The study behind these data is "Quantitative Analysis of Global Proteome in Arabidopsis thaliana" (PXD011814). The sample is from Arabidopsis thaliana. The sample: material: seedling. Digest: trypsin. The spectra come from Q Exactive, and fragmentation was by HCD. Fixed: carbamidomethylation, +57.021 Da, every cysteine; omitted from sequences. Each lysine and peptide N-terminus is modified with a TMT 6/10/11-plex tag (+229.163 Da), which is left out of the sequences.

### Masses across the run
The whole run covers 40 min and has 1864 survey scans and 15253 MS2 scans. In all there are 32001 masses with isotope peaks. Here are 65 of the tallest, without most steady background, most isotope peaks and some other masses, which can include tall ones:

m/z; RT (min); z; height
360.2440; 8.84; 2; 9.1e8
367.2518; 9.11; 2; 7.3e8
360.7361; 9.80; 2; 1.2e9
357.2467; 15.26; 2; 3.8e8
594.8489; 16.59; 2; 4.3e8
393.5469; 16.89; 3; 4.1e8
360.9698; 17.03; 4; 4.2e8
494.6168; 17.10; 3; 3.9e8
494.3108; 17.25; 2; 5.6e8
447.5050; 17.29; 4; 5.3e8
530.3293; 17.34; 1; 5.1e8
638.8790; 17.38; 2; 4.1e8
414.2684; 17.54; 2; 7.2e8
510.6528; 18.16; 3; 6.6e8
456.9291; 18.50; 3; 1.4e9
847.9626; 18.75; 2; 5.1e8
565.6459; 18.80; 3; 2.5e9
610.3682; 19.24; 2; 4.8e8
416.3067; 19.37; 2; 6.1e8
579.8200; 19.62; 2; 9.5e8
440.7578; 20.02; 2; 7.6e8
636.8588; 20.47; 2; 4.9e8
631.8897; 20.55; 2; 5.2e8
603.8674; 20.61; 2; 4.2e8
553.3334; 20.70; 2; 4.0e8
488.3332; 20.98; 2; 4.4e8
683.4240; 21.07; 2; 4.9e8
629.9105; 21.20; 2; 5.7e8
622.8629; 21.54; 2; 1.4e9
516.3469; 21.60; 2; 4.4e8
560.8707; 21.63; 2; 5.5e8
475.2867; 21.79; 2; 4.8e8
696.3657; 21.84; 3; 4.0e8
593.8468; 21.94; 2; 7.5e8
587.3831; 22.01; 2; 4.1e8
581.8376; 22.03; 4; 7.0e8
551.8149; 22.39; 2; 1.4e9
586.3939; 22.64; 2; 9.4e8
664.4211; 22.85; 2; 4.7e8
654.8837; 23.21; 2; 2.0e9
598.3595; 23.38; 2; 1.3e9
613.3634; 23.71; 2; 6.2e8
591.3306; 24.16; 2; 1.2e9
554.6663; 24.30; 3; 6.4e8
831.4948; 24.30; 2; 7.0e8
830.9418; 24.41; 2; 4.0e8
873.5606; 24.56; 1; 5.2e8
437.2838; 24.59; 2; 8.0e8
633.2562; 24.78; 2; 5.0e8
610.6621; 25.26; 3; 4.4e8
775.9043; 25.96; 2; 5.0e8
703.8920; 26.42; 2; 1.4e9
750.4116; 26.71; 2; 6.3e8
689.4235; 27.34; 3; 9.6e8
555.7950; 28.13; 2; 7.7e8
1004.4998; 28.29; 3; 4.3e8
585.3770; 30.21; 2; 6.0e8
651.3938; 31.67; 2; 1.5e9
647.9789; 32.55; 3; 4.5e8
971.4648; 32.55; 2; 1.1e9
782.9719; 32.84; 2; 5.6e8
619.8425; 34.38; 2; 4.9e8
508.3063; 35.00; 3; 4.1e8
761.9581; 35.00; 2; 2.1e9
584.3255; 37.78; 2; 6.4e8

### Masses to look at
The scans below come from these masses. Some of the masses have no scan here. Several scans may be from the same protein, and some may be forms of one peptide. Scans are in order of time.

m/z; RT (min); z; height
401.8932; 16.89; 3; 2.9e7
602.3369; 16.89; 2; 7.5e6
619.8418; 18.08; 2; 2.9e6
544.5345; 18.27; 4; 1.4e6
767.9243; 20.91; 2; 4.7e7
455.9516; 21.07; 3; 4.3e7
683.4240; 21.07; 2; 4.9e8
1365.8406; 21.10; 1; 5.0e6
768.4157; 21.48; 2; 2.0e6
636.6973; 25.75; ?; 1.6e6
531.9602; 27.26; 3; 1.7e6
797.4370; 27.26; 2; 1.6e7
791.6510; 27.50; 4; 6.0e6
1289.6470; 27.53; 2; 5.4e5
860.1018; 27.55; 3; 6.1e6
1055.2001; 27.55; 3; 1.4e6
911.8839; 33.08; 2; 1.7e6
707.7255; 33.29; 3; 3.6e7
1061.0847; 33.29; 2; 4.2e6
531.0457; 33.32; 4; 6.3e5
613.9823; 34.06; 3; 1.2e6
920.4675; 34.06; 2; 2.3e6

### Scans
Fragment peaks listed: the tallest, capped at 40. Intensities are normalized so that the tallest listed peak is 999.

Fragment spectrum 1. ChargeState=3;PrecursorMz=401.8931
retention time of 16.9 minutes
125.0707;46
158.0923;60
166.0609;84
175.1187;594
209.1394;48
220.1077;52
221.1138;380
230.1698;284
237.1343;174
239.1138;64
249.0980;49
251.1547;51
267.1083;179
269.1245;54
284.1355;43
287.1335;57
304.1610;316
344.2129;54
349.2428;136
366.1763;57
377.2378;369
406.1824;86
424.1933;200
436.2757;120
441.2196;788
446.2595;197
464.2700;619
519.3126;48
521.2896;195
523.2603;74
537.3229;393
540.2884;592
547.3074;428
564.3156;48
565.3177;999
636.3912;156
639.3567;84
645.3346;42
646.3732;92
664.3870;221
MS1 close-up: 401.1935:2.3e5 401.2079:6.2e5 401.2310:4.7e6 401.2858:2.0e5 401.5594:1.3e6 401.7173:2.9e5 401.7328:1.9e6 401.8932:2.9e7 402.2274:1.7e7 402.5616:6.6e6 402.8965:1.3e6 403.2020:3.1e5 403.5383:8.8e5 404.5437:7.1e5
Potential peptides:
1. FSTVVHER [confident, 99%]
From: Catalase-3 (CAT3, Q42547)
Fragment matches: y(1)-NH3 at 158.0923 | y(1) at 175.1187 | internal VH-CO at 209.1394 | y(3)++ at 221.1138 | tag ion at 230.1698 | internal VH at 237.1343 | internal HE-CO at 239.1138 | internal HE-H2O at 249.0980 | internal HE at 267.1083 | y(2)-NH3 at 287.1335 | y(2) at 304.1610 | a(1) at 349.2428 | internal VHE at 366.1763 | b(1) at 377.2378 | y(3)-NH3 at 424.1933 | a(2) at 436.2757 | y(3) at 441.2196 | b(2)-H2O at 446.2595 | b(2) at 464.2700 | y(4)-NH3 at 523.2603 | a(3) at 537.3229 | y(4) at 540.2884 | b(3)-H2O at 547.3074 | b(3) at 565.3177 | a(4) at 636.3912 | y(5) at 639.3567 | b(4)-H2O at 646.3732 | b(4) at 664.3870

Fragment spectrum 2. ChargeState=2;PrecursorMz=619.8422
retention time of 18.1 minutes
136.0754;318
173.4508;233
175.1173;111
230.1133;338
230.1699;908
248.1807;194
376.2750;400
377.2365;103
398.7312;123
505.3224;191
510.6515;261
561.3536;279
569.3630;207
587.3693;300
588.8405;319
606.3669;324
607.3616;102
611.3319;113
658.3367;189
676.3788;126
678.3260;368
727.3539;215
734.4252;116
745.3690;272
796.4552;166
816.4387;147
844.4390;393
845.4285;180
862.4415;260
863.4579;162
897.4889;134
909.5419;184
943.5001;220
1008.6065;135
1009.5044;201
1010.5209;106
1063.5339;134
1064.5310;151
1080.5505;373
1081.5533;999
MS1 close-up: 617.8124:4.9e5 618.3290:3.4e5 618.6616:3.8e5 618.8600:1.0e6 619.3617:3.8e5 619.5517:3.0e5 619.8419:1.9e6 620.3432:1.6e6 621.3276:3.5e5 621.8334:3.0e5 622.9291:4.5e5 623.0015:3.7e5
Potential peptides:
1. FGEDNAK [confident, 98%]
From: Protein MODIFIER OF SNC1 1 (MOS1, Q9SB63)
Fragment matches: tag ion at 230.1699 | y(1) at 376.2750 | b(1) at 377.2365 | y(3) at 561.3536 | p-NH3++ at 611.3319 | y(4) at 676.3788 | b(4) at 678.3260 | y(6)-H2O at 844.4390 | y(6) at 862.4415

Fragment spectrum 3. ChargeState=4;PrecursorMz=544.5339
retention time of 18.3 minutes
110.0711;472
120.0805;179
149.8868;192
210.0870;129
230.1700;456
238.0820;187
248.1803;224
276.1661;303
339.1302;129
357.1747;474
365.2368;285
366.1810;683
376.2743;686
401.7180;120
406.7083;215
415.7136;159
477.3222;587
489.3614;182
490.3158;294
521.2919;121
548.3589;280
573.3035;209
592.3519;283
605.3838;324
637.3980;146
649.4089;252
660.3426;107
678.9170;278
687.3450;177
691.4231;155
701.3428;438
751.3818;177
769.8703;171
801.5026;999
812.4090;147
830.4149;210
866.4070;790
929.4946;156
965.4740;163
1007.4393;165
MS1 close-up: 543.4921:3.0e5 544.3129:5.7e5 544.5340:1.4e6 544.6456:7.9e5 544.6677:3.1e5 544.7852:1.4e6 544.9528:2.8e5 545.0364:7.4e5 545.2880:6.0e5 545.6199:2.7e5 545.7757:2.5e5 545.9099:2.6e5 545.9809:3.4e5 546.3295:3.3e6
Potential peptides:
1. DIDSINDRNEHFNK [fairly confident, 90%]
From: Pre-mRNA-splicing factor SYF2 (C24_LOCUS7879, A0A5S9WYU9)
Fragment matches: H immonium at 110.0711 | F immonium at 120.0805 | tag ion at 230.1700 | y(1) at 376.2743 | y(2) at 490.3158 | b(3) at 573.3035 | b(4) at 660.3426 | b(10)++ at 701.3428 | b(11)++ at 769.8703

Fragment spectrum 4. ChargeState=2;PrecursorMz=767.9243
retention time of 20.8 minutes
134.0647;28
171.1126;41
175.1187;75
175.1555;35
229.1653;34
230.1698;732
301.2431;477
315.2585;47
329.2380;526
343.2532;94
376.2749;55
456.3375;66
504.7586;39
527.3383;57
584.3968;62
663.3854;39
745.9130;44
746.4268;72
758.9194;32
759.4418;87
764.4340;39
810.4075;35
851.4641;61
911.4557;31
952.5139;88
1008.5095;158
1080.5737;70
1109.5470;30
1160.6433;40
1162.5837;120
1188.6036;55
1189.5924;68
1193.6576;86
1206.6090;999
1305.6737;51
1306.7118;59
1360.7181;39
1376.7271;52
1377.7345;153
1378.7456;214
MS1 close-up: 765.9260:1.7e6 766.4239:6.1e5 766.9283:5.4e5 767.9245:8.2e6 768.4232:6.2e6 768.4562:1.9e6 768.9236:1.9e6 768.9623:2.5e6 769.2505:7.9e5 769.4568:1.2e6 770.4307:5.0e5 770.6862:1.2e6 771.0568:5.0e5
Potential peptides:
1. VPTPTNSYTGIR [confident, 99%]
From: Catalase-3 (CAT3, Q42547)
Fragment matches: internal GI at 171.1126 | y(1) at 175.1187 | tag ion at 230.1698 | a(1) at 301.2431 | b(1) at 329.2380 | y(9)++ at 504.7586 | b(3) at 527.3383 | p-H2O++ at 758.9194 | y(7) at 810.4075 | y(8) at 911.4557 | y(9) at 1008.5095 | y(10) at 1109.5470 | y(11)-H2O at 1188.6036 | y(11)-NH3 at 1189.5924 | y(11) at 1206.6090 | b(11) at 1360.7181
Probably co-isolated: LLQTSTSAEK/2 at m/z 768.45, with y(1) at 376.2749 | b(2) at 456.3375 | b(3) at 584.3968 | y(4) at 663.3854 | y(5) at 764.4340 | y(6) at 851.4641 | y(7) at 952.5139 | y(8) at 1080.5737 | y(9) at 1193.6576

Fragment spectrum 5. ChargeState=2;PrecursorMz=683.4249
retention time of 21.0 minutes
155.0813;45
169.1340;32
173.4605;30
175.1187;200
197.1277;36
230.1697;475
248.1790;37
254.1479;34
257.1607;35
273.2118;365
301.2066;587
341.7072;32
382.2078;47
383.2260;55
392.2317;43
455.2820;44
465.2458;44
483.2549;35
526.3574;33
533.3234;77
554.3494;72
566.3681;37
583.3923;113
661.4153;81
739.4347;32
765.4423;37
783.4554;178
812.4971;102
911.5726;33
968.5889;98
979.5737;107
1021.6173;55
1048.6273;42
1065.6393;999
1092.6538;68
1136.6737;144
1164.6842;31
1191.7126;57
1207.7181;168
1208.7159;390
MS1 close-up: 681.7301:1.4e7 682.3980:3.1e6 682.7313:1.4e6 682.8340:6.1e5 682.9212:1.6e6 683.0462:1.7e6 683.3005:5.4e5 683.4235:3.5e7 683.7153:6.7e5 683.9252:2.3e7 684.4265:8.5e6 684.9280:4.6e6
Potential peptides:
1. APGVQTPVIVR [confident, 99%]
From: Catalase-3 (CAT3, Q42547) (or a close relative)
Fragment matches: internal PG at 155.0813 | internal PV-CO at 169.1340 | y(1) at 175.1187 | internal PV at 197.1277 | tag ion at 230.1697 | internal PGV at 254.1479 | y(2)-NH3 at 257.1607 | a(1) at 273.2118 | b(1) at 301.2066 | internal PGVQ at 382.2078 | b(3) at 455.2820 | internal PGVQT at 483.2549 | a(4) at 526.3574 | y(10)++ at 533.3234 | b(4) at 554.3494 | y(5)-NH3 at 566.3681 | y(5) at 583.3923 | b(6)-H2O at 765.4423 | b(6) at 783.4554 | y(7) at 812.4971 | y(8) at 911.5726 | y(9) at 968.5889 | b(8) at 979.5737 | y(10) at 1065.6393 | b(9) at 1092.6538

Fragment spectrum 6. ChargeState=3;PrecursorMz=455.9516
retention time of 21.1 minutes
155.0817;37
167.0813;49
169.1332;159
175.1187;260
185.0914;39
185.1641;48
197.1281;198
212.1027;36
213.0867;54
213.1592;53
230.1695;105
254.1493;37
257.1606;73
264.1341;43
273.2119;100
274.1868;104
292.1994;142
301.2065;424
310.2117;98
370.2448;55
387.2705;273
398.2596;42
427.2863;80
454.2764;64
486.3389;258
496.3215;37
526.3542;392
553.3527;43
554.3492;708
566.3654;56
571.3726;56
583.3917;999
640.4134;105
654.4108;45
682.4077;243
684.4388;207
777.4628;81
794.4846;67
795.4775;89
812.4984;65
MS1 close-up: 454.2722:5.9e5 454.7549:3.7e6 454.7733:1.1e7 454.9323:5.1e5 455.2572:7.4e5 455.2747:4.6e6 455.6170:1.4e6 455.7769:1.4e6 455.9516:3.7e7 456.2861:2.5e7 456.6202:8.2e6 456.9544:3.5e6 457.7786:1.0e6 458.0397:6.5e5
Same neutral mass as scan 5, in a different charge state and at about the same time. Shared peaks include scan 5's b(1), b(4), y(1), y(5) and y(7).
Potential peptides:
1. APGVQTPVIVR [confident, 99%]
From: Catalase-3 (CAT3, Q42547) (or a close relative)
Fragment matches: internal PG at 155.0817 | internal PV-CO at 169.1332 | y(1) at 175.1187 | internal VI-CO at 185.1641 | internal PV at 197.1281 | internal VI at 213.1592 | tag ion at 230.1695 | internal PGV at 254.1493 | y(2)-NH3 at 257.1606 | a(1) at 273.2119 | y(2) at 274.1868 | y(5)++ at 292.1994 | b(1) at 301.2065 | internal PVI at 310.2117 | y(3)-NH3 at 370.2448 | y(3) at 387.2705 | b(2) at 398.2596 | a(3) at 427.2863 | y(4) at 486.3389 | a(4) at 526.3542 | b(4) at 554.3492 | y(5)-NH3 at 566.3654 | y(5) at 583.3917 | a(5) at 654.4108 | b(5) at 682.4077 | y(6) at 684.4388 | y(7)-H2O at 794.4846 | y(7)-NH3 at 795.4775 | y(7) at 812.4984

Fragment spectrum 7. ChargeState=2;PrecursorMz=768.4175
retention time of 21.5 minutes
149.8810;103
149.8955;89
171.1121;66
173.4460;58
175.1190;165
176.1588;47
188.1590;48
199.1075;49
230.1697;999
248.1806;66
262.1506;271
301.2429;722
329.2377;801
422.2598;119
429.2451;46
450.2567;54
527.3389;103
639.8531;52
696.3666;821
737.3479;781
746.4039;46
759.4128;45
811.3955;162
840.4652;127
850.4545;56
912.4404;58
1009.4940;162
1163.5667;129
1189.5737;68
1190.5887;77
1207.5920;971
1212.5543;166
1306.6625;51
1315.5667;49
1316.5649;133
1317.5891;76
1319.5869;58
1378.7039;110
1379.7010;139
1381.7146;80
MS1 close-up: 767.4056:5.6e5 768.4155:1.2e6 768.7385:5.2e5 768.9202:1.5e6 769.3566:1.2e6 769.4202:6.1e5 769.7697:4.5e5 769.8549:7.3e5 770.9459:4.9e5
Compared with scan 4, the neutral mass is about 0.99 Da heavier. Recurring here: scan 4's b(1), b(3) and y(1). Shifted by that mass: that scan's y(7) to 811.3955, y(8) to 912.4404, y(9) to 1009.4940, y(11) to 1207.5920.
Potential peptides:
1. VPTPTN(deam)SYTGIR [confident, 99%]
From: Catalase-3 (CAT3, Q42547)
Fragment matches: internal GI at 171.1121 | y(1) at 175.1190 | internal PT at 199.1075 | tag ion at 230.1697 | a(1) at 301.2429 | b(1) at 329.2377 | y(4)-NH3 at 429.2451 | b(3) at 527.3389 | y(6) at 696.3666 | p-H2O++ at 759.4128 | y(7) at 811.3955 | b(6) at 840.4652 | y(8) at 912.4404 | y(9) at 1009.4940 | y(11)-H2O at 1189.5737 | y(11) at 1207.5920

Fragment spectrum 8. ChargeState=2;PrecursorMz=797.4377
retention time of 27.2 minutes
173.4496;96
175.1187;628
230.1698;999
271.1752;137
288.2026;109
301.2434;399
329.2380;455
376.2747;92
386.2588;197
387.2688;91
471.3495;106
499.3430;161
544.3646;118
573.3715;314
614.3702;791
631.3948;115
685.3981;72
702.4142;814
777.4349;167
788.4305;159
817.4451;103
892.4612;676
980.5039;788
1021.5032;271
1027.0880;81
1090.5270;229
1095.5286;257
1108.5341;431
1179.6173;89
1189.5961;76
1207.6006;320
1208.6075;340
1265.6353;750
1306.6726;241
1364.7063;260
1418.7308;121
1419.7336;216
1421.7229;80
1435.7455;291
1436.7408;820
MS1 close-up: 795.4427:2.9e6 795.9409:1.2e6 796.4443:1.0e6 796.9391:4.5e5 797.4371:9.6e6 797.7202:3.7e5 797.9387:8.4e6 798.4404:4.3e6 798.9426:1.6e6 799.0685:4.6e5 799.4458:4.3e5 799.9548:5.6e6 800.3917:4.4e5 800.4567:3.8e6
Potential peptides:
1. VGLDYDESVVIR [confident, 99%]
From: Assimilatory sulfite reductase (ferredoxin), chloroplastic (SIR, Q9LZ66)
Fragment matches: y(1) at 175.1187 | tag ion at 230.1698 | y(2)-NH3 at 271.1752 | y(2) at 288.2026 | a(1) at 301.2434 | b(1) at 329.2380 | b(2) at 386.2588 | y(3) at 387.2688 | a(3) at 471.3495 | b(3) at 499.3430 | y(5) at 573.3715 | b(4) at 614.3702 | y(6) at 702.4142 | b(5) at 777.4349 | p-H2O++ at 788.4305 | y(7) at 817.4451 | b(6) at 892.4612 | y(8) at 980.5039 | b(7) at 1021.5032 | b(8)-H2O at 1090.5270 | y(9) at 1095.5286 | b(8) at 1108.5341 | b(9)-H2O at 1189.5961 | b(9) at 1207.6006 | y(10) at 1208.6075 | y(11) at 1265.6353 | b(10) at 1306.6726

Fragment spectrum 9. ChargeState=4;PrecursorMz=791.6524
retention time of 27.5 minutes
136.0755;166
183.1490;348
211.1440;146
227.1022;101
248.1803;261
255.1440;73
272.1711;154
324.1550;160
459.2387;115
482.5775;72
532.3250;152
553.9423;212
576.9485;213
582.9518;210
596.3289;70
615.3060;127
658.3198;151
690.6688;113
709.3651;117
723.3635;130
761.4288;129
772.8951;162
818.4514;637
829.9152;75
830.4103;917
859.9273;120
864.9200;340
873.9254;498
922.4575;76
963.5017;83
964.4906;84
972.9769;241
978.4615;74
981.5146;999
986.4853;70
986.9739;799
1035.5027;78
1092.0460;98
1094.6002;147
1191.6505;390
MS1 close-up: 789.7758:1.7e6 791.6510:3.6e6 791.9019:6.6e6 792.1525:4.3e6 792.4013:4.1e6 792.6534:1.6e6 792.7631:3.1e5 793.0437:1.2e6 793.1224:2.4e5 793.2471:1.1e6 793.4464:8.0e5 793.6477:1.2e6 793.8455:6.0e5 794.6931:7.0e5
Potential peptides:
1. ARNDNSHGTNFVDSPEPIYGTQFLPR isolated at M+2 [leaning, 80%]
From: Assimilatory sulfite reductase (ferredoxin), chloroplastic (SIR, Q9LZ66), if the peptide is right
Fragment matches: Y immonium at 136.0755 | y(2)-NH3 at 255.1440 | y(2) at 272.1711 | internal PEP at 324.1550 | y(4) at 532.3250 | y(10)++ at 596.3289 | y(6) at 761.4288 | y(7) at 818.4514 | y(8)-H2O at 963.5017 | y(8)-NH3 at 964.4906 | y(8) at 981.5146 | y(9) at 1094.6002 | y(10) at 1191.6505

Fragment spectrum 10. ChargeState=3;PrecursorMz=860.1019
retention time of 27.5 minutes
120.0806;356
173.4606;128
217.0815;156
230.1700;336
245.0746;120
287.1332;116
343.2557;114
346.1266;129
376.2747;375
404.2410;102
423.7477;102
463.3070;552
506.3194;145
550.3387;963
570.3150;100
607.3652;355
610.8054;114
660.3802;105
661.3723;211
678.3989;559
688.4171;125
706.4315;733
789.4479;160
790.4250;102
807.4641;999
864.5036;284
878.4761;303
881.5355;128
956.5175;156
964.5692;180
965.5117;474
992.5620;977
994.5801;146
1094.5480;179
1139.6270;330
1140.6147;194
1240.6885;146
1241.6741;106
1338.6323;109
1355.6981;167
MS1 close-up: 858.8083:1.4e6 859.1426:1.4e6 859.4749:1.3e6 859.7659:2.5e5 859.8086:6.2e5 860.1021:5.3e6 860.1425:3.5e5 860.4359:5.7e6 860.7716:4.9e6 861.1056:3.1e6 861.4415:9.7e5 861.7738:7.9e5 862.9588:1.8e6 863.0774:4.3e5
Potential peptides:
1. LYTVTGQFTDEESAEQSSK [confident, 99%]
From: PsbP domain-containing protein 3, chloroplastic (PPD3, Q9S720)
Fragment matches: F immonium at 120.0806 | internal TD at 217.0815 | tag ion at 230.1700 | internal DE at 245.0746 | internal TGQ at 287.1332 | b(1) at 343.2557 | internal TDE at 346.1266 | y(1) at 376.2747 | y(2) at 463.3070 | b(2) at 506.3194 | y(3) at 550.3387 | b(3) at 607.3652 | y(4)-H2O at 660.3802 | y(4)-NH3 at 661.3723 | y(4) at 678.3989 | b(4)-H2O at 688.4171 | b(4) at 706.4315 | y(5)-NH3 at 790.4250 | b(6) at 864.5036 | y(6) at 878.4761 | a(7) at 964.5692 | y(7) at 965.5117 | b(7) at 992.5620 | y(8) at 1094.5480 | b(8) at 1139.6270 | b(9) at 1240.6885 | y(10) at 1338.6323 | b(10) at 1355.6981

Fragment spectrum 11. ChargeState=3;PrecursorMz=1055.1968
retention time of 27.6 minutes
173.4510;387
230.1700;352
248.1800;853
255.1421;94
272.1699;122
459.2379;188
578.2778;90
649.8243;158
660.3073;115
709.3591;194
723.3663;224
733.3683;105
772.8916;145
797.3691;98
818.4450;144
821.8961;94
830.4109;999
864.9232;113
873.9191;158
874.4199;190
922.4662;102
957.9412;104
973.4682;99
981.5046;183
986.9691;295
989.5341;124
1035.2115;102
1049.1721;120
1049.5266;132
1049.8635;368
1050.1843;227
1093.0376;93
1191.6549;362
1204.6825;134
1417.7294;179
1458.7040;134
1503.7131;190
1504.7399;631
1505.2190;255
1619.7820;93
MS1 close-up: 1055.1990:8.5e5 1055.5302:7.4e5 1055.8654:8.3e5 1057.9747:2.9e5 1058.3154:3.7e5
Potential peptides:
1. ARNDNSHGTNFVDSPEPIYGTQFLPR isolated at M+2 [tentative, 60%]
From: Assimilatory sulfite reductase (ferredoxin), chloroplastic (SIR, Q9LZ66), if the peptide is right
Fragment matches: tag ion at 230.1700 | y(2)-NH3 at 255.1421 | y(2) at 272.1699 | y(12)++ at 709.3591 | y(7) at 818.4450 | y(8) at 981.5046 | y(10) at 1191.6549 | y(12) at 1417.7294 | y(13) at 1504.7399 | y(14) at 1619.7820

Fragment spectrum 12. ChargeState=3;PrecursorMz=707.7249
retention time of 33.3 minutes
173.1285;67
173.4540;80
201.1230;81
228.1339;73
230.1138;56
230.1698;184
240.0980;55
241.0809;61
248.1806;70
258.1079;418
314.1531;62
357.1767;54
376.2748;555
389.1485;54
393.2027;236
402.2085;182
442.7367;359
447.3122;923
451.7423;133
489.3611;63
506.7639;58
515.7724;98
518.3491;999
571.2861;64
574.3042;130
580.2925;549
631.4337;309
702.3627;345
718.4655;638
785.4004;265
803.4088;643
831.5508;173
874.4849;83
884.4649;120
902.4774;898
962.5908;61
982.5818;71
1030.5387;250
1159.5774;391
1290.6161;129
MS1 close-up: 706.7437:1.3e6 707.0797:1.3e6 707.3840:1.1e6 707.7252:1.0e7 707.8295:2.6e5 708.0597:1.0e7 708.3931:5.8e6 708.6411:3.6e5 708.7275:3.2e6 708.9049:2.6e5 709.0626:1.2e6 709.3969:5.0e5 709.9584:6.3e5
Potential peptides:
1. TNEQTVQEMLSLAAK [confident, 99%]
From: 26S proteasome non-ATPase regulatory subunit 14 homolog (RPN11, Q9LT08)
Fragment matches: internal TV-CO at 173.1285 | internal TV at 201.1230 | internal VQ at 228.1339 | internal QT at 230.1138 | tag ion at 230.1698 | internal EQ-H2O at 240.0980 | internal EQ at 258.1079 | internal VQE at 357.1767 | y(1) at 376.2748 | internal QEM at 389.1485 | y(2) at 447.3122 | y(3) at 518.3491 | b(3) at 574.3042 | y(4) at 631.4337 | b(4) at 702.3627 | y(5) at 718.4655 | b(5)-H2O at 785.4004 | b(5) at 803.4088 | y(6) at 831.5508 | a(6) at 874.4849 | b(6)-H2O at 884.4649 | b(6) at 902.4774 | y(7) at 962.5908 | b(7) at 1030.5387 | b(8) at 1159.5774 | b(9) at 1290.6161

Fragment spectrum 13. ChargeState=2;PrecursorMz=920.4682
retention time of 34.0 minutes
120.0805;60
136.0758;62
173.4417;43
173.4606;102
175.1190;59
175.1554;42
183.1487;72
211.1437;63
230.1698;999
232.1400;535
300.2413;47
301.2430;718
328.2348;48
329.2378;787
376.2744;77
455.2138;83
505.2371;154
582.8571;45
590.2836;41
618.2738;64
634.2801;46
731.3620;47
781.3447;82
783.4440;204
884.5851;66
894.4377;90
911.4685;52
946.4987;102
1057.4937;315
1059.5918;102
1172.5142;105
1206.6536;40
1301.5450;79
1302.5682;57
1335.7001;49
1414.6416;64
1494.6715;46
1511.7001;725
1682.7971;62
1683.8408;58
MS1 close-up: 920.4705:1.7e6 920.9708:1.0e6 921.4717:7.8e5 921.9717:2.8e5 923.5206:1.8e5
Potential peptides:
1. VPLEDYLFEASDGR [confident, 99%]
From: Dolichyl-diphosphooligosaccharide--protein glycosyltransferase subunit 1B (OST1B, Q9ZUA0)
Fragment matches: F immonium at 120.0805 | Y immonium at 136.0758 | y(1) at 175.1190 | internal PL-CO at 183.1487 | internal PL at 211.1437 | tag ion at 230.1698 | y(2) at 232.1400 | a(1) at 301.2430 | b(1) at 329.2378 | internal PLED at 455.2138 | y(5) at 505.2371 | internal PLEDY at 618.2738 | y(6) at 634.2801 | internal PLEDYL at 731.3620 | y(7) at 781.3447 | b(5) at 783.4440 | y(8) at 894.4377 | p-H2O++ at 911.4685 | b(6) at 946.4987 | y(9) at 1057.4937 | b(7) at 1059.5918 | y(10) at 1172.5142 | b(8) at 1206.6536 | b(9) at 1335.7001 | y(12) at 1414.6416 | y(13)-NH3 at 1494.6715 | y(13) at 1511.7001

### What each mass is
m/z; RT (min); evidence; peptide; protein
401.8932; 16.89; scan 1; FSTVVHER; CAT3
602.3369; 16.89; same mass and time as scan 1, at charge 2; FSTVVHER; CAT3
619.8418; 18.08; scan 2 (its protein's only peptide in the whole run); FGEDNAK; MOS1 (rests on one peptide)
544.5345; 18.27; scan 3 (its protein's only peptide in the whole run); DIDSINDRNEHFNK; Pre-mRNA-splicing factor SYF2 (A0A5S9WYU9) (rests on one peptide)
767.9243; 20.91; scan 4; VPTPTNSYTGIR; CAT3
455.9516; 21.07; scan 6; APGVQTPVIVR; CAT3 (or a close relative)
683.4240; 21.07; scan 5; APGVQTPVIVR; CAT3 (or a close relative)
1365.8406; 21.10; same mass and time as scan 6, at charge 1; APGVQTPVIVR; CAT3 (or a close relative)
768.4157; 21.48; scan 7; VPTPTN(deam)SYTGIR; CAT3
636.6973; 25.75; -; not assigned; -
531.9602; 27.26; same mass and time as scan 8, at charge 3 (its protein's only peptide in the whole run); VGLDYDESVVIR; SIR (rests on one peptide)
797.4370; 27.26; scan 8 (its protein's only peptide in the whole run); VGLDYDESVVIR; SIR (rests on one peptide)
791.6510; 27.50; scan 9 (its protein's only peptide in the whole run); ARNDNSHGTNFVDSPEPIYGTQFLPR isolated at M+2 (uncertain); SIR, if the peptide is right (rests on one peptide)
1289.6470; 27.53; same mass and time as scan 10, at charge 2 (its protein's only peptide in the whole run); LYTVTGQFTDEESAEQSSK; PPD3 (rests on one peptide)
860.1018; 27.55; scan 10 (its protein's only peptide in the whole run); LYTVTGQFTDEESAEQSSK; PPD3 (rests on one peptide)
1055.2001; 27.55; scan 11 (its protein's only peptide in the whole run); ARNDNSHGTNFVDSPEPIYGTQFLPR isolated at M+2 (uncertain); SIR, if the peptide is right (rests on one peptide)
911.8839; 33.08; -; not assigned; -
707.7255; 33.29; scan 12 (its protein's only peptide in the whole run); TNEQTVQEMLSLAAK; RPN11 (rests on one peptide)
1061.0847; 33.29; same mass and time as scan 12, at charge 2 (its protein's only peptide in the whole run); TNEQTVQEMLSLAAK; RPN11 (rests on one peptide)
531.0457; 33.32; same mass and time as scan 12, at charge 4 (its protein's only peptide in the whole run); TNEQTVQEMLSLAAK; RPN11 (rests on one peptide)
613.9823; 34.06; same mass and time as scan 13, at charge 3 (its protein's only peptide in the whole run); VPLEDYLFEASDGR; OST1B (rests on one peptide)
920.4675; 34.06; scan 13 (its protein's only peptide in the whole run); VPLEDYLFEASDGR; OST1B (rests on one peptide)

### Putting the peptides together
- Scans 1, 4, 5, 6 and 7: 3 peptides of Catalase-3 (CAT3, Q42547). These scans cover residues 92-110 and 406-417 of its 492 residues. 1 of the peptides could also come from a close relative.